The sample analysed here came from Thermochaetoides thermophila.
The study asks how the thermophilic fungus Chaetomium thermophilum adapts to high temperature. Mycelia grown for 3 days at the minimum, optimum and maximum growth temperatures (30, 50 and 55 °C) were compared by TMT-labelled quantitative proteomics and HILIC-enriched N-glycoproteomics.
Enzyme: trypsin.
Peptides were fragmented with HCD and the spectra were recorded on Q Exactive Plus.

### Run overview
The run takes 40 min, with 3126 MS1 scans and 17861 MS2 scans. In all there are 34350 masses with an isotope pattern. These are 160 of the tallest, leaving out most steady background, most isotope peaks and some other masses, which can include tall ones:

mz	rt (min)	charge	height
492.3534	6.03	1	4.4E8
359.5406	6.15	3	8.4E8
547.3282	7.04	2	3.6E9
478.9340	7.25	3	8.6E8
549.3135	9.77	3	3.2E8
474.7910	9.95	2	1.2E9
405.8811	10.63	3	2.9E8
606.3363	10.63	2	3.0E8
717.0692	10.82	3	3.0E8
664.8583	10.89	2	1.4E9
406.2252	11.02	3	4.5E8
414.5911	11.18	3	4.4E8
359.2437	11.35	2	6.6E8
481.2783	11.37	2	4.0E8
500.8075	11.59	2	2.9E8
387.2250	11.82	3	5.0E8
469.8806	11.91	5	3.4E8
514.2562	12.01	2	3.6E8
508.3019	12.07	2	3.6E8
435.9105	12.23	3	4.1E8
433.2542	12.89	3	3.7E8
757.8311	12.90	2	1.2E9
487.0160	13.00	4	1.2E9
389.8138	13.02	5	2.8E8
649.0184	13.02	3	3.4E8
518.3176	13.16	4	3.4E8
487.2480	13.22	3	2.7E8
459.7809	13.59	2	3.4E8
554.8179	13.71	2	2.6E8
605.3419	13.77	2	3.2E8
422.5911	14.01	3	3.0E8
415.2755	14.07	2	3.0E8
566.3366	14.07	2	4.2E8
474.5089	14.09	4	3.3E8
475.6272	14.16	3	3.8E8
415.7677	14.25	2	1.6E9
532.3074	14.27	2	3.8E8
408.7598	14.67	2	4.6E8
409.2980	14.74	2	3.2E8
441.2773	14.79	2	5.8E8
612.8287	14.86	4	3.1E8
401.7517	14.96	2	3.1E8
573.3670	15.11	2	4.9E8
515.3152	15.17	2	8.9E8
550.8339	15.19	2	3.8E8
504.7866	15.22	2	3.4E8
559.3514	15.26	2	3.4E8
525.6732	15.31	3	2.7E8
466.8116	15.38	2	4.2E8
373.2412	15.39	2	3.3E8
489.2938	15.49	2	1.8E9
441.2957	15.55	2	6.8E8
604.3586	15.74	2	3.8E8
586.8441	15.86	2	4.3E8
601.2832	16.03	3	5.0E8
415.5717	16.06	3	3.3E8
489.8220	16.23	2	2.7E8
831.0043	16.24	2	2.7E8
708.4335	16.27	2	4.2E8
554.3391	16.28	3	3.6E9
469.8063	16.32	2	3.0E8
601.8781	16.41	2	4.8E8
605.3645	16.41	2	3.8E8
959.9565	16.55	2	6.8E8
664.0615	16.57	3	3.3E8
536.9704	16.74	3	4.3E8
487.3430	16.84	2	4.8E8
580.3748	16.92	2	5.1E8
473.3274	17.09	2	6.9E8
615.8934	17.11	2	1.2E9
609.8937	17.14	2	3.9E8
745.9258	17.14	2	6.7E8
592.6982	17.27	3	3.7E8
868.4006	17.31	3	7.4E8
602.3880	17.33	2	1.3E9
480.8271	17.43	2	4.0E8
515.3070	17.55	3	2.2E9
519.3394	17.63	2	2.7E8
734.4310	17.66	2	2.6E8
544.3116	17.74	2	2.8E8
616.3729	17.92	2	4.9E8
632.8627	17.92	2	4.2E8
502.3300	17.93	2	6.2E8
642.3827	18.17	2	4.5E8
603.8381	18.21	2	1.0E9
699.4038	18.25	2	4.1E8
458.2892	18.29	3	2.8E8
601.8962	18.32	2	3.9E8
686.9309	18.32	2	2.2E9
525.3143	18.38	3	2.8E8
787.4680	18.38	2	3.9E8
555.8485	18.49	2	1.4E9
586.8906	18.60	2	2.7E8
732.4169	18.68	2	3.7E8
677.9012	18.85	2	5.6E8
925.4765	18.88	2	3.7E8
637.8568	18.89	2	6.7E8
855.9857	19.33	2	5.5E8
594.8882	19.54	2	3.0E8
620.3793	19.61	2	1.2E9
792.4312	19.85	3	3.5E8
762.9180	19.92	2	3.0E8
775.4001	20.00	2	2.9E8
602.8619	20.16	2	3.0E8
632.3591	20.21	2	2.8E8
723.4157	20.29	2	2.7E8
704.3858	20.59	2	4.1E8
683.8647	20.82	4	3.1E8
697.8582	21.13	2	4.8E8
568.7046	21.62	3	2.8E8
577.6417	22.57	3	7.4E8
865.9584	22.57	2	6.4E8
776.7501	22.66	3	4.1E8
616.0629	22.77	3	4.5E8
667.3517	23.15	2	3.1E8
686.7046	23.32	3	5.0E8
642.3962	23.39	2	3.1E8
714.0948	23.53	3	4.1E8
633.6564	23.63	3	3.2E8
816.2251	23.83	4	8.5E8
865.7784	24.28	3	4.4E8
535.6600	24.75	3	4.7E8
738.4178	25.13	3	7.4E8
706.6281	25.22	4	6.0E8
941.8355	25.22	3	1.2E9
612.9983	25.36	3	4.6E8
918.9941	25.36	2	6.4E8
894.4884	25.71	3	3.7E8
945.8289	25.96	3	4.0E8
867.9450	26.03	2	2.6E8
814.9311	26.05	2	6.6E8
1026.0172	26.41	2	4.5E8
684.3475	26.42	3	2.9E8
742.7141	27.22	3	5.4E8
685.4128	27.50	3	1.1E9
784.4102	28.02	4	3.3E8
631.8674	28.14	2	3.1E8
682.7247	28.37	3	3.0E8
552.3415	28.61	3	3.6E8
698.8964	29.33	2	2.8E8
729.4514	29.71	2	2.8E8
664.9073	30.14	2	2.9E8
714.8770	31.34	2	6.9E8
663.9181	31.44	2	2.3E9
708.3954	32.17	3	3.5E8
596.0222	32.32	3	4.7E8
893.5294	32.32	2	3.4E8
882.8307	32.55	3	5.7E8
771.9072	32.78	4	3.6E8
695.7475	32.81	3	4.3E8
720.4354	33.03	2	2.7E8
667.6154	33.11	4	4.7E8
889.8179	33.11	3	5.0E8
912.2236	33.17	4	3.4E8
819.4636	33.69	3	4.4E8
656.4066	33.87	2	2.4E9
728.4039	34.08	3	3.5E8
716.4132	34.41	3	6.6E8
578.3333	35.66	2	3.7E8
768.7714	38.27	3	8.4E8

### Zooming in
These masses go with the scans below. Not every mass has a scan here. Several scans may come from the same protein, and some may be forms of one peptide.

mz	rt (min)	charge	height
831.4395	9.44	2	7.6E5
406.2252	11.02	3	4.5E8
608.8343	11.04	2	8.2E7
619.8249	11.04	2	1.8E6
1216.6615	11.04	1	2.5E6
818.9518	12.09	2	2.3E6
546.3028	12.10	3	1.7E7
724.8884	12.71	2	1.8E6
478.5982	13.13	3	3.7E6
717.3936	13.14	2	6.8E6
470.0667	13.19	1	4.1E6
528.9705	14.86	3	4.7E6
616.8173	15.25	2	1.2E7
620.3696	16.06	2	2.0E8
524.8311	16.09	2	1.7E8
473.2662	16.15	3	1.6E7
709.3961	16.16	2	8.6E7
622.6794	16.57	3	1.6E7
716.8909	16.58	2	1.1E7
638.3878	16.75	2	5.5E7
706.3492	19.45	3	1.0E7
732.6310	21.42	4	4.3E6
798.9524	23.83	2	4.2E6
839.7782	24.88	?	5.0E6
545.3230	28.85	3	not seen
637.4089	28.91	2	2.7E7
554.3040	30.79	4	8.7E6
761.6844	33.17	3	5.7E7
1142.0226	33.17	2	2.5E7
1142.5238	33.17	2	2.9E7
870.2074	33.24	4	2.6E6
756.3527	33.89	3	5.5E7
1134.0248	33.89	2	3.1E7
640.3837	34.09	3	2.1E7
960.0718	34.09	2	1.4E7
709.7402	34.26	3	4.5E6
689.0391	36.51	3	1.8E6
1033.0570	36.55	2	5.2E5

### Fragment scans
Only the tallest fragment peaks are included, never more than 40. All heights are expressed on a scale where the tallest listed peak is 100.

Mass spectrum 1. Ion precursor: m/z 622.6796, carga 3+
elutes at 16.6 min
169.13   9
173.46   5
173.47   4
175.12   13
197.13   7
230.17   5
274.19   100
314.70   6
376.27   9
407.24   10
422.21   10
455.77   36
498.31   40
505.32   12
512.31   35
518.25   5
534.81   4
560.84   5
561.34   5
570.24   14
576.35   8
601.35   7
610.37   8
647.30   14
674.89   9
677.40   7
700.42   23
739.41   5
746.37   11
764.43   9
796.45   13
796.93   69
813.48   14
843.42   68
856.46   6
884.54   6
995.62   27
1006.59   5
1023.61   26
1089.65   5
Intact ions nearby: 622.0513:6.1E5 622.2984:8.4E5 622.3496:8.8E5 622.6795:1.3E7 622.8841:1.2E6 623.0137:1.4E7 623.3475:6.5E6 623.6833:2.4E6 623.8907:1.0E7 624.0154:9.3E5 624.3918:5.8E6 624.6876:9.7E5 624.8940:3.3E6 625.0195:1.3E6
Leading candidate: (+229.16)-RLEQGPIPVEEDVR (very high)
Protein: Ring finger-like protein (CTHT_0045280, G0S9C0, Chaetomium thermophilum)
Fragment matches: 175.12 y1, 274.19 y2, 518.25 y4, 647.30 y5, 746.37 y6, 843.42 y7, 422.21 y7++, 314.70 b3++, 813.48 b5, 407.24 b5++, 455.77 b6++, 1023.61 b7, 512.31 b7++, 560.84 b8++, 610.37 b9++, 674.89 b10++, 739.41 b11++, 796.93 b12++, 796.45 b5-NH3, 1006.59 b7-NH3, 995.62 a7, 169.13 int PV-CO, 197.13 int PV, 570.24 int PVEED, 230.17 tag ion, 561.34 b8++ M+1

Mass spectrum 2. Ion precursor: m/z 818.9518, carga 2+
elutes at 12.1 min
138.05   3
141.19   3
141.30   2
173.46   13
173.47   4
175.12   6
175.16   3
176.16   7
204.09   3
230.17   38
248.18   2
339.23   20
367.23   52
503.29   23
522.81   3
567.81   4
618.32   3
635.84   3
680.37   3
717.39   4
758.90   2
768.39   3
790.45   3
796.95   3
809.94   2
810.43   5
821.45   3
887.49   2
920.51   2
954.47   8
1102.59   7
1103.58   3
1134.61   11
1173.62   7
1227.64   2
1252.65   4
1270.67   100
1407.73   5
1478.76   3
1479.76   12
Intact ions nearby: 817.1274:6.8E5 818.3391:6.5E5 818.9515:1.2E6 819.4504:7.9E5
Leading candidate: (+229.16)-HPAGGTAVVDLNTR (very high)
Protein: Cellobiose dehydrogenase-like protein (CTHT_0022390, G0S434, Chaetomium thermophilum)
Fragment matches: 175.12 y1, 503.29 y4, 618.32 y5, 717.39 y6, 887.49 y8, 1102.59 y11, 1173.62 y12, 1270.67 y13, 635.84 y13++, 367.23 b1, 821.45 b7, 920.51 b8, 1134.61 b10, 567.81 b10++, 1252.65 y13-H2O, 339.23 a1, 809.94 precursor-H2O++, 230.17 tag ion

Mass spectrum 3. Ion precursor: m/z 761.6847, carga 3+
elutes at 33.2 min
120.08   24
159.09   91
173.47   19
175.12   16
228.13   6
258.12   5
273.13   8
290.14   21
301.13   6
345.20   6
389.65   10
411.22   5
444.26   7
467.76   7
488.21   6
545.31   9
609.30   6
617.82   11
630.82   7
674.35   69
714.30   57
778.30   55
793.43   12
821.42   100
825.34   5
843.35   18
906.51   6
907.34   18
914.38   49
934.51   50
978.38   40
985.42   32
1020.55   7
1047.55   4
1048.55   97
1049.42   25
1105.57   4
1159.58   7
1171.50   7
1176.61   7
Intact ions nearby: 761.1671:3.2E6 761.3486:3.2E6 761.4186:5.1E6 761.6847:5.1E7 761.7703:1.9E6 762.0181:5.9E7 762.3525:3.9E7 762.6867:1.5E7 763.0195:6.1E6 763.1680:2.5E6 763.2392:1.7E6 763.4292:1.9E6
Leading candidate: (+229.16)-DVTEFLNWAAEPEM(+15.99)DDR (very high)
Protein: quinol--cytochrome-c reductase (CTHT_0059510, G0SES2, Chaetomium thermophilum)
Fragment matches: 175.12 y1, 290.14 y2, 778.30 y6, 389.65 y6++, 907.34 y7, 978.38 y8, 1049.42 y9, 345.20 b1, 444.26 b2, 545.31 b3, 674.35 b4, 821.42 b5, 934.51 b6, 1048.55 b7, 488.21 y4-CH4SO, 714.30 y6-CH4SO, 843.35 y7-CH4SO, 914.38 y8-CH4SO, 985.42 y9-CH4SO, 1171.50 y10-CH4SO, 793.43 a5, 906.51 a6, 1020.55 a7, 228.13 int LN, 258.12 int WA, 273.13 int NW-CO, 301.13 int NW, 120.08 immonium F, 159.09 immonium W

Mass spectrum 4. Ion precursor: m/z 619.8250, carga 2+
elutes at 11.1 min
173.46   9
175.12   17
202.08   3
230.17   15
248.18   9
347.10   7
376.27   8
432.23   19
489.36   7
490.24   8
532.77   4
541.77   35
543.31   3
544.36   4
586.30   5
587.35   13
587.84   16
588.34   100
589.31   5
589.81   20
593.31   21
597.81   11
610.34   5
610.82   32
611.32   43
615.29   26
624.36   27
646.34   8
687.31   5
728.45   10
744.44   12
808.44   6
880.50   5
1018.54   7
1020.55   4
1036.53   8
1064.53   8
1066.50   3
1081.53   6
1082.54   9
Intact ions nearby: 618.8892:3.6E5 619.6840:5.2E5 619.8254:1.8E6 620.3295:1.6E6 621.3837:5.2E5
Leading candidate: no reliable match

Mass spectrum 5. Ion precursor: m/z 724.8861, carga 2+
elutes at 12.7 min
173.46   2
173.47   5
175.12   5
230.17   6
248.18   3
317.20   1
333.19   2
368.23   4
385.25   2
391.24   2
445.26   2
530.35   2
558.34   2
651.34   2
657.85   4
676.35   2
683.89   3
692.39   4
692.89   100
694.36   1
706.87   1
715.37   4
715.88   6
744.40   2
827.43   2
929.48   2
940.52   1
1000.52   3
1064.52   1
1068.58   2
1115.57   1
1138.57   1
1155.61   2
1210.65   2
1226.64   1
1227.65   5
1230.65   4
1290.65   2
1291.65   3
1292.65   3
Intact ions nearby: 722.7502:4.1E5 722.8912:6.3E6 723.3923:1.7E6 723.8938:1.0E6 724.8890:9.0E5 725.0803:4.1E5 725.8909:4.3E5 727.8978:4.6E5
Leading candidate: (+229.16)-SGALM(+15.99)GGSSAPLR (high)
Protein: Putative autophagy protein (CTHT_0002060, G0RZ84, Chaetomium thermophilum)
Fragment matches: 175.12 y1, 385.25 y3, 744.40 y8, 317.20 b1, 445.26 b3, 558.34 b4, 1064.52 b10, 368.23 y3-NH3, 827.43 y9-CH4SO, 940.52 y10-CH4SO, 1068.58 y12-CH4SO, 929.48 b9-CH4SO, 1000.52 b10-CH4SO, 1210.65 b12-CH4SO, 530.35 a4, 692.89 precursor-CH4SO++, 230.17 tag ion

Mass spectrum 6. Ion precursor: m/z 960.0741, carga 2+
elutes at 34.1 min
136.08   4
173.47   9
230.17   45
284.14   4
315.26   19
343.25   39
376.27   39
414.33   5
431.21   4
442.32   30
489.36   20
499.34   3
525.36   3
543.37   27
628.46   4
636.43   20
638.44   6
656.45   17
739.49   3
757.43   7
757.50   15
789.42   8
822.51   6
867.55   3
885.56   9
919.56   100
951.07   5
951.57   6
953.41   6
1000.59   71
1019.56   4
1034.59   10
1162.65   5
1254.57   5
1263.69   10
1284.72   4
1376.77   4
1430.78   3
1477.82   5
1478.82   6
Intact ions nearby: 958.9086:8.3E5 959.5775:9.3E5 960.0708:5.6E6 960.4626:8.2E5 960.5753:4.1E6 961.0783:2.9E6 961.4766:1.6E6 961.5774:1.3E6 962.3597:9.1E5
Leading candidate: (+229.16)-LVTLTQDPWFIK(+229.16) (very high)
Protein: Thioredoxin domain-containing protein (CTHT_0038460, G0S8L0, Chaetomium thermophilum)
Fragment matches: 376.27 y1, 489.36 y2, 636.43 y3, 822.51 y4, 919.56 y5, 1034.59 y6, 1162.65 y7, 1263.69 y8, 1376.77 y9, 1477.82 y10, 343.25 b1, 442.32 b2, 543.37 b3, 656.45 b4, 757.50 b5, 885.56 b6, 1000.59 b7, 1430.78 b10, 525.36 b3-H2O, 638.44 b4-H2O, 739.49 b5-H2O, 867.55 b6-H2O, 315.26 a1, 414.33 a2, 628.46 a4, 951.07 precursor-H2O++, 951.57 precursor-NH3++, 284.14 int PW, 431.21 int PWF, 230.17 tag ion, 1478.82 y10 M+1

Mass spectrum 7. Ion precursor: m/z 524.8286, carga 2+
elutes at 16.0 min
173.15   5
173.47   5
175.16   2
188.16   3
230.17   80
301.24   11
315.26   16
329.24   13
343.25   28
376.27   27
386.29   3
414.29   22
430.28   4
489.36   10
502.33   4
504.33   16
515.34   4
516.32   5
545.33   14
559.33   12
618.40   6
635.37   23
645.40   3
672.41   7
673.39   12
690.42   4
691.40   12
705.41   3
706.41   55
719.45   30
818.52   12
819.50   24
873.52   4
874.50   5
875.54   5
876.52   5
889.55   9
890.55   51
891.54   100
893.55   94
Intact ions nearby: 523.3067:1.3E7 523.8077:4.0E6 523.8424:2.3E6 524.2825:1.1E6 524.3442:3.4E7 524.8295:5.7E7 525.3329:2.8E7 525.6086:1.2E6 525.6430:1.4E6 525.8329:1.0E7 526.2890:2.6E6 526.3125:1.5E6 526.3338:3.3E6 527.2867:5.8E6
Leading candidate: unknown

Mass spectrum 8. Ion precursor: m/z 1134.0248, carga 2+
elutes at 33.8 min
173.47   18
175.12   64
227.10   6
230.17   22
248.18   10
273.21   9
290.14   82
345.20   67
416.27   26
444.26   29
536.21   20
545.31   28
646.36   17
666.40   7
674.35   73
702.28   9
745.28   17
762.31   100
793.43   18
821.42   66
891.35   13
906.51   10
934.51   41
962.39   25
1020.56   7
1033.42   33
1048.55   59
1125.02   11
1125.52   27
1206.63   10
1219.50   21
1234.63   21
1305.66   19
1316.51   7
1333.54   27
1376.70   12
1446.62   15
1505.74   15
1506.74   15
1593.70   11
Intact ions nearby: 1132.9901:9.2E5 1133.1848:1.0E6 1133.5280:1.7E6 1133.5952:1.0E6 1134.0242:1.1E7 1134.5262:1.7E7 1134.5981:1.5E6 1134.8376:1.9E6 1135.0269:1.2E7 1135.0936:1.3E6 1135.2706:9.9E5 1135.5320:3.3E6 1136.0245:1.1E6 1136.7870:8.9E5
Relative to scan 3, this peptide measures about 16.00 Da lighter. Recurring here: that scan's b2, b3, b4, b5, b6, b7, y1 and y2. Moved by the same mass: scan 3's y6 to 762.31, y7 to 891.35, y8 to 962.39, y9 to 1033.42.
Leading candidate: (+229.16)-DVTEFLNWAAEPEMDDR (very high)
Protein: quinol--cytochrome-c reductase (CTHT_0059510, G0SES2, Chaetomium thermophilum)
Fragment matches: 175.12 y1, 290.14 y2, 536.21 y4, 762.31 y6, 891.35 y7, 962.39 y8, 1033.42 y9, 1219.50 y10, 1333.54 y11, 1446.62 y12, 1593.70 y13, 345.20 b1, 444.26 b2, 545.31 b3, 674.35 b4, 821.42 b5, 934.51 b6, 1048.55 b7, 1234.63 b8, 1305.66 b9, 1376.70 b10, 1505.74 b11, 745.28 y6-NH3, 1316.51 y11-NH3, 416.27 a2, 646.36 a4, 793.43 a5, 906.51 a6, 1020.56 a7, 1206.63 a8, 1125.02 precursor-H2O++, 1125.52 precursor-NH3++, 227.10 int EP, 230.17 tag ion, 1506.74 b11 M+1

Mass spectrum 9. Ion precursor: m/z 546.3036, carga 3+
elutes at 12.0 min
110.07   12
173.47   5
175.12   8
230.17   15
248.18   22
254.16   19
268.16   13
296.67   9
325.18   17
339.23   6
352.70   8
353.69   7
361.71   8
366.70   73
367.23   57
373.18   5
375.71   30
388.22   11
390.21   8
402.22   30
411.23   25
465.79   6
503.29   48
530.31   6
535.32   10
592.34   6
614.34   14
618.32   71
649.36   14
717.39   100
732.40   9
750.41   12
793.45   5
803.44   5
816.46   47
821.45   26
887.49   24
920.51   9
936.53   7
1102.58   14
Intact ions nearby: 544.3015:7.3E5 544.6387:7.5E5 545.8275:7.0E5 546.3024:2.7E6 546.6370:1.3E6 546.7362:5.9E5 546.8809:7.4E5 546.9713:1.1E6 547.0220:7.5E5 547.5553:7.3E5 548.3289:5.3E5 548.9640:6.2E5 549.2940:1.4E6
Same neutral mass as scan 2, at another charge and at about the same time. The peaks in common include scan 2's b7, b8, y1, y4, y5, y6, y8 and y11.
Leading candidate: (+229.16)-HPAGGTAVVDLNTR (very high)
Protein: Cellobiose dehydrogenase-like protein (CTHT_0022390, G0S434, Chaetomium thermophilum)
Fragment matches: 175.12 y1, 390.21 y3, 503.29 y4, 618.32 y5, 717.39 y6, 816.46 y7, 887.49 y8, 1102.58 y11, 367.23 b1, 535.32 b3, 268.16 b3++, 592.34 b4, 296.67 b4++, 649.36 b5, 325.18 b5++, 750.41 b6, 375.71 b6++, 821.45 b7, 411.23 b7++, 920.51 b8, 373.18 y3-NH3, 732.40 b6-H2O, 366.70 b6-H2O++, 803.44 b7-H2O, 402.22 b7-H2O++, 339.23 a1, 793.45 a7, 110.07 immonium H, 230.17 tag ion

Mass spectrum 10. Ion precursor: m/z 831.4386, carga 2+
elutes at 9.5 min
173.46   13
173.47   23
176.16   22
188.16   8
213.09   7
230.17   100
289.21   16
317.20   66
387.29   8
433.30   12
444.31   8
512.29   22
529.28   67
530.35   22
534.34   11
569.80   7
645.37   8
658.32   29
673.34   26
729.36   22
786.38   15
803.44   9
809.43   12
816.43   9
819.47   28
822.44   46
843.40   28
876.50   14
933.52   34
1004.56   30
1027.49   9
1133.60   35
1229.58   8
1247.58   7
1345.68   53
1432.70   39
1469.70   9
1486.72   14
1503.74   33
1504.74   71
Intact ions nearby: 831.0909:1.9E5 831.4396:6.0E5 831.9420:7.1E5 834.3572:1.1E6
Leading candidate: none found

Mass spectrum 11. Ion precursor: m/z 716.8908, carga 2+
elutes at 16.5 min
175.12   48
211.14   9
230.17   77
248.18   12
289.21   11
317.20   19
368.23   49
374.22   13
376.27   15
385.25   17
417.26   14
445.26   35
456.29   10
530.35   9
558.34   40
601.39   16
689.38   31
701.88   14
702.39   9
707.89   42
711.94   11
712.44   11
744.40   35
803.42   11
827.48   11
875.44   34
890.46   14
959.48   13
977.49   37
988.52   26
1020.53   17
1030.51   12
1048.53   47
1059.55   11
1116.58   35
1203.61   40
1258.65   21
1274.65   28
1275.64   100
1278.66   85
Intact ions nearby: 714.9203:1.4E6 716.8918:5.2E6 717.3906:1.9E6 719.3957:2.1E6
Against scan 5, the neutral mass is about 15.99 Da lighter. Recurring here: that scan's b1, b3, b4, y1, y3 and y8. Shifted by that mass: that scan's b10 to 1048.53.
Leading candidate: (+229.16)-SGALMGGSSAPLR (very high)
Protein: Putative autophagy protein (CTHT_0002060, G0RZ84, Chaetomium thermophilum)
Fragment matches: 175.12 y1, 385.25 y3, 456.29 y4, 744.40 y8, 875.44 y9, 988.52 y10, 1059.55 y11, 1116.58 y12, 317.20 b1, 374.22 b2, 445.26 b3, 558.34 b4, 689.38 b5, 803.42 b7, 890.46 b8, 977.49 b9, 1048.53 b10, 1258.65 b12, 368.23 y3-NH3, 959.48 b9-H2O, 1030.51 b10-H2O, 289.21 a1, 417.26 a3, 530.35 a4, 1020.53 a10, 707.89 precursor-H2O++, 211.14 int PL, 230.17 tag ion

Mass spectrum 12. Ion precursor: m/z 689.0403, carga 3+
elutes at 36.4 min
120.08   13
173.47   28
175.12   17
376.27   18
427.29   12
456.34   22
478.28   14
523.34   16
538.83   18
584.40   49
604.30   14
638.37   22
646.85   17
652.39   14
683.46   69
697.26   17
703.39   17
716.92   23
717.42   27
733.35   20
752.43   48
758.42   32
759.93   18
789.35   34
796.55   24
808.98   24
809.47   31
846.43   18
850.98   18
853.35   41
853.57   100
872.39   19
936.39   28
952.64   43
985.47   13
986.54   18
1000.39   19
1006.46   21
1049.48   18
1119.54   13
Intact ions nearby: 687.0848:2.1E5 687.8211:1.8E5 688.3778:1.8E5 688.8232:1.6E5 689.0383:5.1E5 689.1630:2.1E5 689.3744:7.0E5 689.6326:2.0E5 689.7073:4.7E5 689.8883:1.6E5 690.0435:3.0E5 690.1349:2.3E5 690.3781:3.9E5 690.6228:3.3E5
Leading candidate: (+229.16)-LIQVLGVLM(+15.99)GVDM(+15.99)EMR (low) / (+229.16)-LIQVLGVLM(+15.99)GVDMEM(+15.99)R (low)
Protein: Putative heat shock protein (CTHT_0055270, G0SBY8, Chaetomium thermophilum)
Fragment matches, taking the likeliest candidate: 175.12 y1, 697.26 y5, 853.35 y7, 1000.39 y8, 456.34 b2, 584.40 b3, 683.46 b4, 796.55 b5, 853.57 b6, 952.64 b7, 789.35 y7-CH4SO, 936.39 y8-CH4SO, 1049.48 y9-CH4SO

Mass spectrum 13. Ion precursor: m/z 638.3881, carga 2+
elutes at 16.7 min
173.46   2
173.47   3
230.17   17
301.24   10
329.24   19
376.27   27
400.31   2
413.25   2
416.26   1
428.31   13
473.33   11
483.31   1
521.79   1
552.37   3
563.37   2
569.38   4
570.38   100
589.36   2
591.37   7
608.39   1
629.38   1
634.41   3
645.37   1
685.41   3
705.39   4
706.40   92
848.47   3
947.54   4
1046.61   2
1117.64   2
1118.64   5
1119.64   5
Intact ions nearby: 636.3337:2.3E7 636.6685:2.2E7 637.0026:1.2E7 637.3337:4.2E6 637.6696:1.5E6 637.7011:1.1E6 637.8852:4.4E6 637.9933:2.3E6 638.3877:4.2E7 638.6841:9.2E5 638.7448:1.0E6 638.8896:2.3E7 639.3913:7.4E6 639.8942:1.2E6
Leading candidate: (+229.16)-VVYDPPK(+229.16) (very high)
Protein: quinol--cytochrome-c reductase (CTHT_0059510, G0SES2, Chaetomium thermophilum)
Fragment matches: 376.27 y1, 473.33 y2, 570.38 y3, 685.41 y4, 848.47 y5, 947.54 y6, 329.24 b1, 428.31 b2, 591.37 b3, 706.40 b4, 552.37 y3-H2O, 301.24 a1, 400.31 a2, 563.37 a3, 629.38 precursor-H2O++, 230.17 tag ion

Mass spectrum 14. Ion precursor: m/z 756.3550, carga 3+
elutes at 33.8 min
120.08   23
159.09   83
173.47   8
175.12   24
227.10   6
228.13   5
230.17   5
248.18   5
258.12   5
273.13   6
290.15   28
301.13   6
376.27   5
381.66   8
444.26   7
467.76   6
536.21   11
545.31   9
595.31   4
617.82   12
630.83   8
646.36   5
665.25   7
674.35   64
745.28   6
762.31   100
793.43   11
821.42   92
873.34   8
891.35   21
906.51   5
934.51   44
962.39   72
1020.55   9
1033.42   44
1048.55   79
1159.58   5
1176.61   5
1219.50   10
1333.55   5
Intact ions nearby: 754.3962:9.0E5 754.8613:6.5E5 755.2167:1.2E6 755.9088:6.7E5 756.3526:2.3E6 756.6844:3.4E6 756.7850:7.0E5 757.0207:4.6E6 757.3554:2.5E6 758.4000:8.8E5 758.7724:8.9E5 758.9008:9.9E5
Same neutral mass as scan 8, in a different charge state and at about the same time. The peaks in common include that scan's y2, y4, y6, y7, y8, y9, y10 and y11.
Leading candidate: (+229.16)-DVTEFLNWAAEPEMDDR (very high)
Protein: quinol--cytochrome-c reductase (CTHT_0059510, G0SES2, Chaetomium thermophilum)
Fragment matches: 175.12 y1, 290.15 y2, 536.21 y4, 665.25 y5, 762.31 y6, 381.66 y6++, 891.35 y7, 962.39 y8, 1033.42 y9, 1219.50 y10, 1333.55 y11, 444.26 b2, 545.31 b3, 674.35 b4, 821.42 b5, 934.51 b6, 1048.55 b7, 745.28 y6-NH3, 873.34 y7-H2O, 646.36 a4, 793.43 a5, 906.51 a6, 1020.55 a7, 227.10 int EP, 228.13 int LN, 258.12 int WA, 273.13 int NW-CO, 301.13 int NW, 120.08 immonium F, 159.09 immonium W, 230.17 tag ion

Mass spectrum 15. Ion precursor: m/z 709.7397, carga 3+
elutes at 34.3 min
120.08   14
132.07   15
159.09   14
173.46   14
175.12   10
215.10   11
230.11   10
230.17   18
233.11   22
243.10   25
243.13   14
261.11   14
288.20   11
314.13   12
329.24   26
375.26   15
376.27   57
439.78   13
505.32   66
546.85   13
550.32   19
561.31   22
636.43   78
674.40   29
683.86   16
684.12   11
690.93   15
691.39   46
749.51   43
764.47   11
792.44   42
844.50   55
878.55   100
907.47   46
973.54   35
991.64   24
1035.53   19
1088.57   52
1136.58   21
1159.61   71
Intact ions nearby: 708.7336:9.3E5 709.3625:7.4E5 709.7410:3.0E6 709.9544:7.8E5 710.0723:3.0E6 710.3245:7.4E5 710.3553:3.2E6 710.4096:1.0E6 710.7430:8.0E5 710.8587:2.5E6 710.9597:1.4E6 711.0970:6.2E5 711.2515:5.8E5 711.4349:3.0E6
Leading candidate: (+229.16)-VPPLLEITQDTWEK(+229.16) (very high)
Protein: Thioredoxin domain-containing protein (CTHT_0038460, G0S8L0, Chaetomium thermophilum)
Fragment matches: 376.27 y1, 505.32 y2, 691.39 y3, 792.44 y4, 907.47 y5, 1035.53 y6, 1136.58 y7, 329.24 b1, 636.43 b4, 749.51 b5, 878.55 b6, 991.64 b7, 230.11 int TQ, 243.13 int LE, 550.32 int PPLLE, 159.09 immonium W, 230.17 tag ion

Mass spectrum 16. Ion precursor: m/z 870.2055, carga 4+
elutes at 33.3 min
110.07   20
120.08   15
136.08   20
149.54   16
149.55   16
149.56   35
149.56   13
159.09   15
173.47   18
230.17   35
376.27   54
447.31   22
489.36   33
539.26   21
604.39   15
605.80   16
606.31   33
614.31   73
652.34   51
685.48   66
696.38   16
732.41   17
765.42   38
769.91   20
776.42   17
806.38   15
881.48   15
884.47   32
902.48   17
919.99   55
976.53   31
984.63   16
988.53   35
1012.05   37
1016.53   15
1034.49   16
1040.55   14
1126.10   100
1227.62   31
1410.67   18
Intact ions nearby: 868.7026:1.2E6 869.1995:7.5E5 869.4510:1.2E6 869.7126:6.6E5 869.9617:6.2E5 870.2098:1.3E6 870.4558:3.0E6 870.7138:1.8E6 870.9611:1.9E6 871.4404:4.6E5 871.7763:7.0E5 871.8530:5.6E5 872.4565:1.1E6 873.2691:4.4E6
Leading candidate: (+229.16)-NFDEAIDK(+229.16)FTQAIALDPNNHILYSNR (very high)
Protein: Putative heat shock protein (CTHT_0055270, G0SBY8, Chaetomium thermophilum)
Fragment matches: 539.26 y4, 652.34 y5, 765.42 y6, 902.48 y7, 1016.53 y8, 1227.62 y10, 614.31 y10++, 606.31 b3, 806.38 b5, 1034.49 b7, 696.38 b8++, 769.91 b9++, 884.47 b11++, 919.99 b12++, 976.53 b13++, 1012.05 b14++, 1126.10 b16++, 605.80 y10-NH3++, 110.07 immonium H, 120.08 immonium F, 136.08 immonium Y, 230.17 tag ion

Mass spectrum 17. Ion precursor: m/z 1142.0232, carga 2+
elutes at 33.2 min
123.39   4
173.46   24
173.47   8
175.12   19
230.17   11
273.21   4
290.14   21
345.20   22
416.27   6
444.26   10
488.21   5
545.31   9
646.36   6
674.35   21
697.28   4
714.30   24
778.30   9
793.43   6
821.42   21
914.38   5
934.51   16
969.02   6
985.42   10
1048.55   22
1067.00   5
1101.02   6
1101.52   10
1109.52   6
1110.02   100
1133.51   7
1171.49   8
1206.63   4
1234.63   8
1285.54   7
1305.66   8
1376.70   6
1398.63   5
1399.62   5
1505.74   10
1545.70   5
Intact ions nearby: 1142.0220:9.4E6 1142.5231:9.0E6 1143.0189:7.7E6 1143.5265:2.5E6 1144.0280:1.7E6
The same neutral mass as scan 3, in a different charge state and at about the same time. Shared peaks include that scan's b3, b4, b5, b6, b7, y1, y2 and y6.
Leading candidate: (+229.16)-DVTEFLNWAAEPEM(+15.99)DDR (very high)
Protein: quinol--cytochrome-c reductase (CTHT_0059510, G0SES2, Chaetomium thermophilum)
Fragment matches: 175.12 y1, 290.14 y2, 778.30 y6, 345.20 b1, 444.26 b2, 545.31 b3, 674.35 b4, 821.42 b5, 934.51 b6, 1048.55 b7, 1234.63 b8, 1305.66 b9, 1376.70 b10, 1505.74 b11, 488.21 y4-CH4SO, 714.30 y6-CH4SO, 914.38 y8-CH4SO, 985.42 y9-CH4SO, 1171.49 y10-CH4SO, 1285.54 y11-CH4SO, 1398.63 y12-CH4SO, 416.27 a2, 646.36 a4, 793.43 a5, 1206.63 a8, 1110.02 precursor-CH4SO++, 1133.51 precursor-NH3++, 230.17 tag ion, 1399.62 y12-CH4SO M+1

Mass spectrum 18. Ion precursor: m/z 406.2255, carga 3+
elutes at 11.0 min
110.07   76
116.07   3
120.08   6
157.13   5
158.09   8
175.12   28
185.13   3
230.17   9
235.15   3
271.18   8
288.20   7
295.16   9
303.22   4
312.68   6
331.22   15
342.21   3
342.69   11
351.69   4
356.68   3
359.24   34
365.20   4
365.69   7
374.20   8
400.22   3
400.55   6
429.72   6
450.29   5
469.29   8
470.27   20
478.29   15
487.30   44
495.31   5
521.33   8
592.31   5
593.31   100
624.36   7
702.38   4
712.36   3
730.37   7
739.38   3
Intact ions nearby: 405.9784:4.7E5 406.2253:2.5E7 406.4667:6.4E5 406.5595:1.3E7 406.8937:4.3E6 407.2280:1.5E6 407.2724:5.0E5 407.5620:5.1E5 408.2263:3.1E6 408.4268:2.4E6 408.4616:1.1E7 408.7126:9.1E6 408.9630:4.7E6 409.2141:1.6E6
Leading candidate: (+229.16)-TFDHQALR (very high)
Protein: quinol--cytochrome-c reductase (CTHT_0059510, G0SES2, Chaetomium thermophilum)
Fragment matches: 175.12 y1, 288.20 y2, 359.24 y3, 487.30 y4, 624.36 y5, 312.68 y5++, 739.38 y6, 331.22 b1, 478.29 b2, 593.31 b3, 730.37 b4, 365.69 b4++, 429.72 b5++, 158.09 y1-NH3, 271.18 y2-NH3, 342.21 y3-NH3, 469.29 y4-H2O, 470.27 y4-NH3, 712.36 b4-H2O, 356.68 b4-H2O++, 303.22 a1, 450.29 a2, 702.38 a4, 400.22 precursor-H2O+++, 400.55 precursor-NH3+++, 157.13 int AL-CO, 185.13 int AL, 110.07 immonium H, 120.08 immonium F, 230.17 tag ion

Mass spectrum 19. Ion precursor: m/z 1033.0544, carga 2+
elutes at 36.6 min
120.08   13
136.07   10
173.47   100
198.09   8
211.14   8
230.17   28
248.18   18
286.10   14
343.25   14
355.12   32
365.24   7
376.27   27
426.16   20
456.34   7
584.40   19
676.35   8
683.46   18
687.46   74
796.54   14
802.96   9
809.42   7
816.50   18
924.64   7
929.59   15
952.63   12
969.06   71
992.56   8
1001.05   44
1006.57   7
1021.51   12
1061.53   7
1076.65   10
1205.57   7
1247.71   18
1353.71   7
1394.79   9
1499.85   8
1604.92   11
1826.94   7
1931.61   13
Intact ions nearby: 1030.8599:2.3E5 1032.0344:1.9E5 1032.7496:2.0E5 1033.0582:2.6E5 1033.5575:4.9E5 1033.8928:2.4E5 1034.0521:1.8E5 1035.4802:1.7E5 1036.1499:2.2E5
Leading candidate: (+229.16)-LIQVLGVLM(+15.99)GVDMEM(+15.99)R (very low) / (+229.16)-LIQVLGVLMGVDM(+15.99)EM(+15.99)R (very low) / (+229.16)-LIQVLGVLM(+15.99)GVDM(+15.99)EMR (very low)
Protein: Putative heat shock protein (CTHT_0055270, G0SBY8, Chaetomium thermophilum)
Fragment matches, taking the likeliest candidate: 343.25 b1, 456.34 b2, 584.40 b3, 683.46 b4, 796.54 b5, 952.63 b7, 924.64 a7, 1001.05 precursor-CH4SO++, 230.17 tag ion

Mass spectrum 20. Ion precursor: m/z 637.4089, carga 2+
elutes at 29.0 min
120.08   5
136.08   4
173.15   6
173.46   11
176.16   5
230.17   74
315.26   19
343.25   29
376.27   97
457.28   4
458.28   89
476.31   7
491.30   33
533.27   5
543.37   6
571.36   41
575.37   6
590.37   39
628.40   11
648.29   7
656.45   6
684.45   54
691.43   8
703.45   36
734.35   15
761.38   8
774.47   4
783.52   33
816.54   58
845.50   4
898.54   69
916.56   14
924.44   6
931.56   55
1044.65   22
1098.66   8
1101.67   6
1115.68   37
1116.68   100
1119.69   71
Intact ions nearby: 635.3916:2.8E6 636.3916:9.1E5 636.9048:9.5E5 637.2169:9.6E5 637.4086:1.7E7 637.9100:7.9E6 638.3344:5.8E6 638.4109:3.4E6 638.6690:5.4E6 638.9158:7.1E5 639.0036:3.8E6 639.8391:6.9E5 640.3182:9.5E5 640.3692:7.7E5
Leading candidate: (+229.16)-IDLLVDK(+229.16) (very high)
Protein: Synaptobrevin homolog YKT6 (CTHT_0032860, G0S5G3, Chaetomium thermophilum)
Fragment matches: 376.27 y1, 491.30 y2, 590.37 y3, 703.45 y4, 816.54 y5, 931.56 y6, 343.25 b1, 458.28 b2, 571.36 b3, 684.45 b4, 783.52 b5, 898.54 b6, 457.28 y6-H2O++, 315.26 a1, 543.37 a3, 656.45 a4, 628.40 precursor-H2O++, 230.17 tag ion
Likely interfering peptide: (+229.16)-VFVQANTYLDEATGR (3+, m/z 638.34): 476.31 b2, 533.27 y5, 575.37 b3, 648.29 y6, 761.38 y7, 774.47 b5, 924.44 y8

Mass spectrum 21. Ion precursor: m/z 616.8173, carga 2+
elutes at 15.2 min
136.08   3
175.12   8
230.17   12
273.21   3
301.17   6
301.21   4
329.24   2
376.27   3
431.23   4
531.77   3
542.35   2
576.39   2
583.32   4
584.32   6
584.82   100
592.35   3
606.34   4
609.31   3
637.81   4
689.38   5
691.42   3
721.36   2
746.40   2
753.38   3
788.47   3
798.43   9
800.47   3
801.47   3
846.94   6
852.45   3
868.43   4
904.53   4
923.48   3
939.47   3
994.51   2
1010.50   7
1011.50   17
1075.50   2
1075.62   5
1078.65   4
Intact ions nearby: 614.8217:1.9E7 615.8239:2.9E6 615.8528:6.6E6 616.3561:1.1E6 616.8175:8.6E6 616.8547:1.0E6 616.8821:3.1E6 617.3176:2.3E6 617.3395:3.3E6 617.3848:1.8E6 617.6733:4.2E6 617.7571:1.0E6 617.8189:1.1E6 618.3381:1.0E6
Leading candidate: (+229.16)-AFSAM(+15.99)YAAR (high)
Protein: Putative heat shock protein (CTHT_0055270, G0SBY8, Chaetomium thermophilum)
Fragment matches: 175.12 y1, 301.21 b1, 606.34 b4, 753.38 b5, 721.36 y7-CH4SO, 868.43 y8-CH4SO, 689.38 b5-CH4SO, 852.45 b6-CH4SO, 923.48 b7-CH4SO, 273.21 a1, 584.82 precursor-CH4SO++, 136.08 immonium Y, 230.17 tag ion

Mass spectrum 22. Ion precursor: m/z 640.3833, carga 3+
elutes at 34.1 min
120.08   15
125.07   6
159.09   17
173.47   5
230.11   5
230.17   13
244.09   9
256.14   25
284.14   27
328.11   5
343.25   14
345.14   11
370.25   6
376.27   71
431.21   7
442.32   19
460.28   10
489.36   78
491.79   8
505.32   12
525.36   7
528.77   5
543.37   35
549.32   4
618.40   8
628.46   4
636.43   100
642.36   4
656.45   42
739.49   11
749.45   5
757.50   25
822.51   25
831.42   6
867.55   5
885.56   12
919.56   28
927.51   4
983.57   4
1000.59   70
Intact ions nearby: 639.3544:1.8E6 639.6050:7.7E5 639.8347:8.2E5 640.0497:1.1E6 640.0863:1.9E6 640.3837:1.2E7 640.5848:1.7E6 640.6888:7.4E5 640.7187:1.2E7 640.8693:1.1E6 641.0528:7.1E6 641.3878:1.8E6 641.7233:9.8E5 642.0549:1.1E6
Same neutral mass as scan 6, at another charge and at about the same time. The peaks in common include that scan's b5, b6, b7, y1, y2, y3, y4 and y5.
Leading candidate: (+229.16)-LVTLTQDPWFIK(+229.16) (very high)
Protein: Thioredoxin domain-containing protein (CTHT_0038460, G0S8L0, Chaetomium thermophilum)
Fragment matches: 376.27 y1, 489.36 y2, 636.43 y3, 822.51 y4, 919.56 y5, 460.28 y5++, 343.25 b1, 442.32 b2, 543.37 b3, 656.45 b4, 757.50 b5, 885.56 b6, 1000.59 b7, 525.36 b3-H2O, 739.49 b5-H2O, 867.55 b6-H2O, 983.57 b7-NH3, 628.46 a4, 230.11 int TQ, 244.09 int QD, 256.14 int PW-CO, 284.14 int PW, 345.14 int TQD, 431.21 int PWF, 120.08 immonium F, 159.09 immonium W, 230.17 tag ion

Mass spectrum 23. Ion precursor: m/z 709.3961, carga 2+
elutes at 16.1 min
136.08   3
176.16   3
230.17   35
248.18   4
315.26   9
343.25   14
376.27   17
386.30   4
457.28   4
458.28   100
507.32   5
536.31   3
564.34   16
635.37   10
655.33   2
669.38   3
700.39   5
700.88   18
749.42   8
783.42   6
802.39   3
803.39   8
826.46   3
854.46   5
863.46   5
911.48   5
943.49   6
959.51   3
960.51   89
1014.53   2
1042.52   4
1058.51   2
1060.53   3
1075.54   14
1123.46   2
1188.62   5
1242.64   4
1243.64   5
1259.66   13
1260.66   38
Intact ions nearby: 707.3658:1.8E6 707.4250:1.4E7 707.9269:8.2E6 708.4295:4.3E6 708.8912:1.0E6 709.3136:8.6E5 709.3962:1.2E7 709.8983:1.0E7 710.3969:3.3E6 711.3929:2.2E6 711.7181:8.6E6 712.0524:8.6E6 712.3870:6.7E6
Leading candidate: (+229.16)-LDPNNAGMK(+229.16) (very high)
Protein: Putative heat shock protein (CTHT_0055270, G0SBY8, Chaetomium thermophilum)
Fragment matches: 376.27 y1, 507.32 y2, 564.34 y3, 635.37 y4, 749.42 y5, 863.46 y6, 960.51 y7, 1075.54 y8, 343.25 b1, 458.28 b2, 669.38 b4, 783.42 b5, 854.46 b6, 911.48 b7, 1042.52 b8, 943.49 y7-NH3, 1058.51 y8-NH3, 315.26 a1, 826.46 a6, 1014.53 a8, 700.39 precursor-H2O++, 700.88 precursor-NH3++, 230.17 tag ion

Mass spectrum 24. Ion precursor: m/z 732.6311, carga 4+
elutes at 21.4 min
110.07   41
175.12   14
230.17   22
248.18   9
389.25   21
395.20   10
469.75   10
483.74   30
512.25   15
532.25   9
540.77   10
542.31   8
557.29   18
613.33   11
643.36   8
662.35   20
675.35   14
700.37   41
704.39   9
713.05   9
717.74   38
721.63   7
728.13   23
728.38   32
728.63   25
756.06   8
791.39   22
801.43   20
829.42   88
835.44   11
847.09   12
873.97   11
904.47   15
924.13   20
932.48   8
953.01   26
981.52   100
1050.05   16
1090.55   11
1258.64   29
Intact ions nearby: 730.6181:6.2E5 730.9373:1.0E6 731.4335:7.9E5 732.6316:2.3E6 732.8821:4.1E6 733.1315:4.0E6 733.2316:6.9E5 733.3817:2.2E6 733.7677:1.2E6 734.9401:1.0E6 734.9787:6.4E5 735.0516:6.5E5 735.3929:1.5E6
Leading candidate: (+229.16)-GPASTGEHGGTMK(+229.16)PAWLEGTDLTR (very high)
Protein: Cellobiose dehydrogenase-like protein (CTHT_0022390, G0S434, Chaetomium thermophilum)
Fragment matches: 175.12 y1, 389.25 y3, 662.35 y6, 791.39 y7, 904.47 y8, 1090.55 y9, 1258.64 y11, 873.97 y13++, 953.01 y15++, 981.52 y16++, 1050.05 y17++, 542.31 b4, 643.36 b5, 829.42 b7, 483.74 b8++, 512.25 b9++, 540.77 b10++, 835.44 b13++, 557.29 b13+++, 613.33 b15+++, 675.35 b16+++, 713.05 b17+++, 756.06 b18+++, 847.09 b21+++, 801.43 a7, 728.13 precursor-H2O++++, 728.38 precursor-NH3++++, 110.07 immonium H, 230.17 tag ion, 728.63 precursor-NH3++++ M+1

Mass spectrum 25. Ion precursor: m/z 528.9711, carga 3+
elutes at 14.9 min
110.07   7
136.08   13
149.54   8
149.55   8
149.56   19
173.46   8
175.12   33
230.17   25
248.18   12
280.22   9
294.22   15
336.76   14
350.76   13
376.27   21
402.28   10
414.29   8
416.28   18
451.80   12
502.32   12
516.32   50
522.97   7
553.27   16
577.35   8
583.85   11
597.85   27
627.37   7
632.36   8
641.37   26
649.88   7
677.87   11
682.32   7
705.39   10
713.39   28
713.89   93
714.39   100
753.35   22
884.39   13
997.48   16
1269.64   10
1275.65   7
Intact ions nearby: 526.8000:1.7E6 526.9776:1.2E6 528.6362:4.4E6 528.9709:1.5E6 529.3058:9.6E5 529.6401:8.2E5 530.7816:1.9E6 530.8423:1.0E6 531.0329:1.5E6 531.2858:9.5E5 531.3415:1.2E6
Leading candidate: (+229.16)-K(+229.16)LMAEYSQR picked at isotope +1 (very high)
Protein: Synaptobrevin homolog YKT6 (CTHT_0032860, G0S5G3, Chaetomium thermophilum)
Fragment matches: 175.12 y1, 553.27 y4, 682.32 y5, 753.35 y6, 884.39 y7, 997.48 y8, 294.22 b1++, 350.76 b2++, 416.28 b3++, 451.80 b4++, 516.32 b5++, 597.85 b6++, 641.37 b7++, 705.39 b8++, 632.36 b7-H2O++, 136.08 immonium Y, 230.17 tag ion

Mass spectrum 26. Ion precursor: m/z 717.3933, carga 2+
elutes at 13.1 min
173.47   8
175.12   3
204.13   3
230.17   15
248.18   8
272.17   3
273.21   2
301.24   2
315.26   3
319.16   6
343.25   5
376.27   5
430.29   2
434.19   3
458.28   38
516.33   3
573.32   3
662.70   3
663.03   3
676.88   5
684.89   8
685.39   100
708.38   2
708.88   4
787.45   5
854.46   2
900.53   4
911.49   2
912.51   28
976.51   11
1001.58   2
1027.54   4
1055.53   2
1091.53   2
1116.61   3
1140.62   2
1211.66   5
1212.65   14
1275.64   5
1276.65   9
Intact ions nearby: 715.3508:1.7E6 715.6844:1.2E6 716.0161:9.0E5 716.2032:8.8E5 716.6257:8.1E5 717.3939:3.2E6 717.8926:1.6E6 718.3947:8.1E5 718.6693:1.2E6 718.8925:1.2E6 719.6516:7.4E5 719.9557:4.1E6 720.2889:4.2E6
Compared with scan 23, the neutral mass is about 15.99 Da heavier. Shared peaks include scan 23's b1, b2, b6 and y1. Moved by the same mass: that scan's y7 to 976.51, y8 to 1091.53.
Leading candidate: (+229.16)-LDPNNAGM(+15.99)K(+229.16) (very high)
Protein: Putative heat shock protein (CTHT_0055270, G0SBY8, Chaetomium thermophilum)
Fragment matches: 376.27 y1, 976.51 y7, 1091.53 y8, 343.25 b1, 458.28 b2, 854.46 b6, 516.33 y3-CH4SO, 912.51 y7-CH4SO, 1027.54 y8-CH4SO, 315.26 a1, 430.29 a2, 685.39 precursor-CH4SO++, 708.88 precursor-NH3++, 230.17 tag ion

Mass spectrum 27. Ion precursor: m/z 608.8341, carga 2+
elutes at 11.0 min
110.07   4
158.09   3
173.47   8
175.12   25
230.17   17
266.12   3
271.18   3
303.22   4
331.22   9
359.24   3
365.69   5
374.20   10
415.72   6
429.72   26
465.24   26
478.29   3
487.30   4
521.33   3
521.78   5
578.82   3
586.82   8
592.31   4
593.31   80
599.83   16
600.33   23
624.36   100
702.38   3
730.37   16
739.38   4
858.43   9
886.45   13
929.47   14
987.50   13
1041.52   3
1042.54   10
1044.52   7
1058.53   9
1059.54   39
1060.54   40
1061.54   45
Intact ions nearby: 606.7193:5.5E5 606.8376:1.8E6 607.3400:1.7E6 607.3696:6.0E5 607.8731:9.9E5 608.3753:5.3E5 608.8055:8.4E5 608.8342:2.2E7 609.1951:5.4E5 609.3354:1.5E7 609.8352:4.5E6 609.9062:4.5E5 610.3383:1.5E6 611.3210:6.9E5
Same neutral mass as scan 18, in a different charge state and at about the same time. Shared peaks include scan 18's b4, b4++, b5++, y1, y3, y4, y5 and y6.
Leading candidate: (+229.16)-TFDHQALR (very high)
Protein: quinol--cytochrome-c reductase (CTHT_0059510, G0SES2, Chaetomium thermophilum)
Fragment matches: 175.12 y1, 359.24 y3, 487.30 y4, 624.36 y5, 739.38 y6, 886.45 y7, 331.22 b1, 478.29 b2, 593.31 b3, 730.37 b4, 365.69 b4++, 858.43 b5, 429.72 b5++, 929.47 b6, 465.24 b6++, 521.78 b7++, 158.09 y1-NH3, 271.18 y2-NH3, 303.22 a1, 702.38 a4, 599.83 precursor-H2O++, 600.33 precursor-NH3++, 266.12 int HQ, 110.07 immonium H, 230.17 tag ion

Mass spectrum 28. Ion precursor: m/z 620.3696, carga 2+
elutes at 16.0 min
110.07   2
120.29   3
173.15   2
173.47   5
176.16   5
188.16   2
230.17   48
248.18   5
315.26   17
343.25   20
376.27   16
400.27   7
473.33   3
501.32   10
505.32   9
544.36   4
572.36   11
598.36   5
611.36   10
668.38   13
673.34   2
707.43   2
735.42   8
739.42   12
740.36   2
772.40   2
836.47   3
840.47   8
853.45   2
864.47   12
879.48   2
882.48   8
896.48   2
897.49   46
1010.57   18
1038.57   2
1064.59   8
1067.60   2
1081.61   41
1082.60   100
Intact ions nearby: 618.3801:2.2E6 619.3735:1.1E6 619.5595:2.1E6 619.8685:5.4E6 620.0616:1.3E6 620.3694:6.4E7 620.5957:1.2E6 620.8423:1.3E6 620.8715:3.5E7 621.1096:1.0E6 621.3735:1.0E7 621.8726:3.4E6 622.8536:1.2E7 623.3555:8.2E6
Leading candidate: (+229.16)-IGTAYEK(+229.16) (very high)
Protein: Putative heat shock protein (CTHT_0055270, G0SBY8, Chaetomium thermophilum)
Fragment matches: 376.27 y1, 505.32 y2, 668.38 y3, 739.42 y4, 840.47 y5, 897.49 y6, 343.25 b1, 400.27 b2, 501.32 b3, 572.36 b4, 735.42 b5, 864.47 b6, 879.48 y6-H2O, 315.26 a1, 473.33 a3, 544.36 a4, 707.43 a5, 836.47 a6, 611.36 precursor-H2O++, 230.17 tag ion

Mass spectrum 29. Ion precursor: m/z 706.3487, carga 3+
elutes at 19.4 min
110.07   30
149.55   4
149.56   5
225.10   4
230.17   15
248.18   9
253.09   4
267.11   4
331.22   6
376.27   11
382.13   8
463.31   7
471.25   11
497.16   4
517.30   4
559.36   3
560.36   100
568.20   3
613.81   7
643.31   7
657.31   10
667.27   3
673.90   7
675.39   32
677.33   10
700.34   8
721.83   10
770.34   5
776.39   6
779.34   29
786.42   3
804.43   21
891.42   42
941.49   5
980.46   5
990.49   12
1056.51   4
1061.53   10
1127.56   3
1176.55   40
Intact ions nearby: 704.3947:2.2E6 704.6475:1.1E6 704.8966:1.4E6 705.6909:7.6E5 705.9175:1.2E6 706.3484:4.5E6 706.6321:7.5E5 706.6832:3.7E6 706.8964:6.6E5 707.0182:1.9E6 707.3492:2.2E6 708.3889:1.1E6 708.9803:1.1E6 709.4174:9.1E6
Leading candidate: (+229.16)-TWC(+57.02)VDVADHEDPSK(+229.16) (very high)
Protein: BRO domain-containing protein 1 (CTHT_0034070, G0S639, Chaetomium thermophilum)
Fragment matches: 376.27 y1, 463.31 y2, 560.36 y3, 675.39 y4, 804.43 y5, 941.49 y6, 471.25 y6++, 1056.51 y7, 1127.56 y8, 613.81 y9++, 331.22 b1, 517.30 b2, 677.33 b3, 776.39 b4, 891.42 b5, 990.49 b6, 1061.53 b7, 1176.55 b8, 657.31 b9++, 721.83 b10++, 779.34 b11++, 786.42 y5-H2O, 770.34 b11-H2O++, 700.34 precursor-H2O+++, 225.10 int DH-CO, 253.09 int DH, 267.11 int HE, 382.13 int DHE, 497.16 int DHED, 110.07 immonium H, 230.17 tag ion

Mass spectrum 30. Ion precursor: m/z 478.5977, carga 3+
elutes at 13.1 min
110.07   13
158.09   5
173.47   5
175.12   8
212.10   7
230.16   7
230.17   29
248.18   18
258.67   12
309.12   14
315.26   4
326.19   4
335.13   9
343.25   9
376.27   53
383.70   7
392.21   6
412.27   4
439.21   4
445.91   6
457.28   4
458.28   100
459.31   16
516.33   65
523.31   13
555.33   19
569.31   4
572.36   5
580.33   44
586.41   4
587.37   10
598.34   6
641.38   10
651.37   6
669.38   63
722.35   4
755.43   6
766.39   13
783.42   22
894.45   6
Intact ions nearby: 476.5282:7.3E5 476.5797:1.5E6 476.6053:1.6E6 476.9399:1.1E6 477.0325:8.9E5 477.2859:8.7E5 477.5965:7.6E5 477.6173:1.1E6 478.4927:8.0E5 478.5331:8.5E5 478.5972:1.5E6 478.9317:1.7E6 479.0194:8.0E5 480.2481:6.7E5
Same neutral mass as scan 26, in a different charge state and at about the same time. Shared peaks include that scan's b1, b2 and y1.
Leading candidate: (+229.16)-LDPNNAGM(+15.99)K(+229.16) (very high)
Protein: Putative heat shock protein (CTHT_0055270, G0SBY8, Chaetomium thermophilum)
Fragment matches: 376.27 y1, 523.31 y2, 580.33 y3, 651.37 y4, 326.19 y4++, 343.25 b1, 458.28 b2, 555.33 b3, 669.38 b4, 783.42 b5, 459.31 y2-CH4SO, 516.33 y3-CH4SO, 587.37 y4-CH4SO, 766.39 b5-NH3, 894.45 b7-NH3, 315.26 a1, 641.38 a4, 755.43 a5, 212.10 int PN, 230.17 tag ion

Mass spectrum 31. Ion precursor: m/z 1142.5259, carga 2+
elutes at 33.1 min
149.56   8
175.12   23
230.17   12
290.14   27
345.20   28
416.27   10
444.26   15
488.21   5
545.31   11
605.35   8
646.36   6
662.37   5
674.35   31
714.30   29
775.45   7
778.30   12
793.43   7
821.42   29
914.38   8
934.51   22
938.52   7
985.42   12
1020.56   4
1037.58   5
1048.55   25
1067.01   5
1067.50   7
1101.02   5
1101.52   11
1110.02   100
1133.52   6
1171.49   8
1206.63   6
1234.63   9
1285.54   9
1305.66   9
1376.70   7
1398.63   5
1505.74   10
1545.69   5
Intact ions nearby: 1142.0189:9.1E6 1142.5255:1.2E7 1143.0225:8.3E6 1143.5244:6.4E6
Leading candidate: (+229.16)-DVTEFLNWAAEPEM(+15.99)DDR picked at isotope +1 (very high)
Protein: quinol--cytochrome-c reductase (CTHT_0059510, G0SES2, Chaetomium thermophilum)
Fragment matches: 175.12 y1, 290.14 y2, 778.30 y6, 345.20 b1, 444.26 b2, 545.31 b3, 674.35 b4, 821.42 b5, 934.51 b6, 1048.55 b7, 1234.63 b8, 1305.66 b9, 1376.70 b10, 1505.74 b11, 488.21 y4-CH4SO, 714.30 y6-CH4SO, 914.38 y8-CH4SO, 985.42 y9-CH4SO, 1171.49 y10-CH4SO, 1285.54 y11-CH4SO, 1398.63 y12-CH4SO, 1545.69 y13-CH4SO, 416.27 a2, 646.36 a4, 793.43 a5, 1020.56 a7, 1206.63 a8, 1110.02 precursor-CH4SO++, 230.17 tag ion

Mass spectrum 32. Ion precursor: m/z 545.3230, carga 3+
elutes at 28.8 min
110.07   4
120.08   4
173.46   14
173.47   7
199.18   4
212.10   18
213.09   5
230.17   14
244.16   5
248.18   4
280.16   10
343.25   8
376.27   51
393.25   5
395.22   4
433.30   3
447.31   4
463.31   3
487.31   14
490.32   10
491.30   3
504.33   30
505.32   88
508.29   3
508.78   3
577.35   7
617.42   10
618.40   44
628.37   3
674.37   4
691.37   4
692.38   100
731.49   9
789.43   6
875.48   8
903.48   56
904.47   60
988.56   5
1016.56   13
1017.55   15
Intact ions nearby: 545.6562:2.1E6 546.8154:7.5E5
Leading candidate: (+229.16)-LFSDPNLIQ(+0.98)K(+229.16) (very high)
Protein: Putative heat shock protein (CTHT_0055270, G0SBY8, Chaetomium thermophilum)
Fragment matches: 376.27 y1, 505.32 y2, 618.40 y3, 731.49 y4, 343.25 b1, 490.32 b2, 577.35 b3, 692.38 b4, 789.43 b5, 903.48 b6, 1016.56 b7, 487.31 y2-H2O, 674.37 b4-H2O, 875.48 a6, 988.56 a7, 212.10 int PN, 213.09 int DP, 120.08 immonium F, 230.17 tag ion

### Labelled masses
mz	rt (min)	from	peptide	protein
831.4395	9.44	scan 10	unassigned	-
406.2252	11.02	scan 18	(+229.16)-TFDHQALR	quinol--cytochrome-c reductase (G0SES2)
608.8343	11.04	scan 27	(+229.16)-TFDHQALR	quinol--cytochrome-c reductase (G0SES2)
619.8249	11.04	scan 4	unassigned	-
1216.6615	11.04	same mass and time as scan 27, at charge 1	(+229.16)-TFDHQALR	quinol--cytochrome-c reductase (G0SES2)
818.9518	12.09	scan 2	(+229.16)-HPAGGTAVVDLNTR	Cellobiose dehydrogenase-like protein (G0S434)
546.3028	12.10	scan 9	(+229.16)-HPAGGTAVVDLNTR	Cellobiose dehydrogenase-like protein (G0S434)
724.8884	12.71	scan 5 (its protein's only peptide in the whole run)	(+229.16)-SGALM(+15.99)GGSSAPLR	Putative autophagy protein (G0RZ84) (rests on one peptide)
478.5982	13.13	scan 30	(+229.16)-LDPNNAGM(+15.99)K(+229.16)	Putative heat shock protein (G0SBY8)
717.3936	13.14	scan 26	(+229.16)-LDPNNAGM(+15.99)K(+229.16)	Putative heat shock protein (G0SBY8)
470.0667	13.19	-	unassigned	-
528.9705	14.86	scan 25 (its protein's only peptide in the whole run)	(+229.16)-K(+229.16)LMAEYSQR picked at isotope +1	Synaptobrevin homolog YKT6 (G0S5G3) (rests on one peptide)
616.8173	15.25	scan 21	(+229.16)-AFSAM(+15.99)YAAR	Putative heat shock protein (G0SBY8)
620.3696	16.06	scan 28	(+229.16)-IGTAYEK(+229.16)	Putative heat shock protein (G0SBY8)
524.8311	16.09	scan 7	unassigned	-
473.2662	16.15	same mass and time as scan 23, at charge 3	(+229.16)-LDPNNAGMK(+229.16)	Putative heat shock protein (G0SBY8)
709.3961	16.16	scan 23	(+229.16)-LDPNNAGMK(+229.16)	Putative heat shock protein (G0SBY8)
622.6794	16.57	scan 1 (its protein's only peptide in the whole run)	(+229.16)-RLEQGPIPVEEDVR	Ring finger-like protein (G0S9C0) (rests on one peptide)
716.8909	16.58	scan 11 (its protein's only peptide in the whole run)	(+229.16)-SGALMGGSSAPLR	Putative autophagy protein (G0RZ84) (rests on one peptide)
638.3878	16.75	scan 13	(+229.16)-VVYDPPK(+229.16)	quinol--cytochrome-c reductase (G0SES2)
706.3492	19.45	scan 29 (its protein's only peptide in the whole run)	(+229.16)-TWC(+57.02)VDVADHEDPSK(+229.16)	BRO domain-containing protein 1 (G0S639) (rests on one peptide)
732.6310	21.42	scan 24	(+229.16)-GPASTGEHGGTMK(+229.16)PAWLEGTDLTR	Cellobiose dehydrogenase-like protein (G0S434)
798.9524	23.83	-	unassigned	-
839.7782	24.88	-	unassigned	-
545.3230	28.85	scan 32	(+229.16)-LFSDPNLIQ(+0.98)K(+229.16)	Putative heat shock protein (G0SBY8)
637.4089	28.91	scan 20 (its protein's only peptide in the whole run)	(+229.16)-IDLLVDK(+229.16)	Synaptobrevin homolog YKT6 (G0S5G3) (rests on one peptide)
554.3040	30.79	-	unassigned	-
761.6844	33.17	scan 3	(+229.16)-DVTEFLNWAAEPEM(+15.99)DDR	quinol--cytochrome-c reductase (G0SES2)
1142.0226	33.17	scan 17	(+229.16)-DVTEFLNWAAEPEM(+15.99)DDR	quinol--cytochrome-c reductase (G0SES2)
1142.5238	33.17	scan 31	(+229.16)-DVTEFLNWAAEPEM(+15.99)DDR picked at isotope +1	quinol--cytochrome-c reductase (G0SES2)
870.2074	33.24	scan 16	(+229.16)-NFDEAIDK(+229.16)FTQAIALDPNNHILYSNR	Putative heat shock protein (G0SBY8)
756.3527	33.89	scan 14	(+229.16)-DVTEFLNWAAEPEMDDR	quinol--cytochrome-c reductase (G0SES2)
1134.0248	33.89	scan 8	(+229.16)-DVTEFLNWAAEPEMDDR	quinol--cytochrome-c reductase (G0SES2)
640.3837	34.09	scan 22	(+229.16)-LVTLTQDPWFIK(+229.16)	Thioredoxin domain-containing protein (G0S8L0)
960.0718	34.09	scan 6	(+229.16)-LVTLTQDPWFIK(+229.16)	Thioredoxin domain-containing protein (G0S8L0)
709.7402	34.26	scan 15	(+229.16)-VPPLLEITQDTWEK(+229.16)	Thioredoxin domain-containing protein (G0S8L0)
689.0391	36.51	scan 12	(+229.16)-LIQVLGVLM(+15.99)GVDM(+15.99)EMR (site uncertain)	Putative heat shock protein (G0SBY8)
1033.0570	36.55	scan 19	(+229.16)-LIQVLGVLM(+15.99)GVDMEM(+15.99)R (site uncertain)	Putative heat shock protein (G0SBY8)

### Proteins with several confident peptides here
- Scans 2, 9 and 24: 2 peptides of Cellobiose dehydrogenase-like protein (CTHT_0022390, G0S434, Chaetomium thermophilum). These scans cover residues 284-307 and 738-751 of its 832 residues.
- Scans 3, 8, 13, 14, 17, 18, 27 and 31: 3 peptides of quinol--cytochrome-c reductase (CTHT_0059510, G0SES2, Chaetomium thermophilum). These scans cover residues 94-101, 260-276 and 310-316 of its 324 residues.
- Scans 6, 15 and 22: 2 peptides of Thioredoxin domain-containing protein (CTHT_0038460, G0S8L0, Chaetomium thermophilum). These scans cover residues 36-49 and 303-314 of its 750 residues.
- Scans 12, 16, 19, 21, 23, 26, 28, 30 and 32: 6 peptides of Putative heat shock protein (CTHT_0055270, G0SBY8, Chaetomium thermophilum). These scans cover residues 19-44, 101-109, 138-147, 186-201, 337-343 and 508-516 of its 583 residues.
- Scans 20 and 25: 2 peptides of Synaptobrevin homolog YKT6 (CTHT_0032860, G0S5G3, Chaetomium thermophilum). These scans cover residues 136-144 and 184-190 of its 242 residues.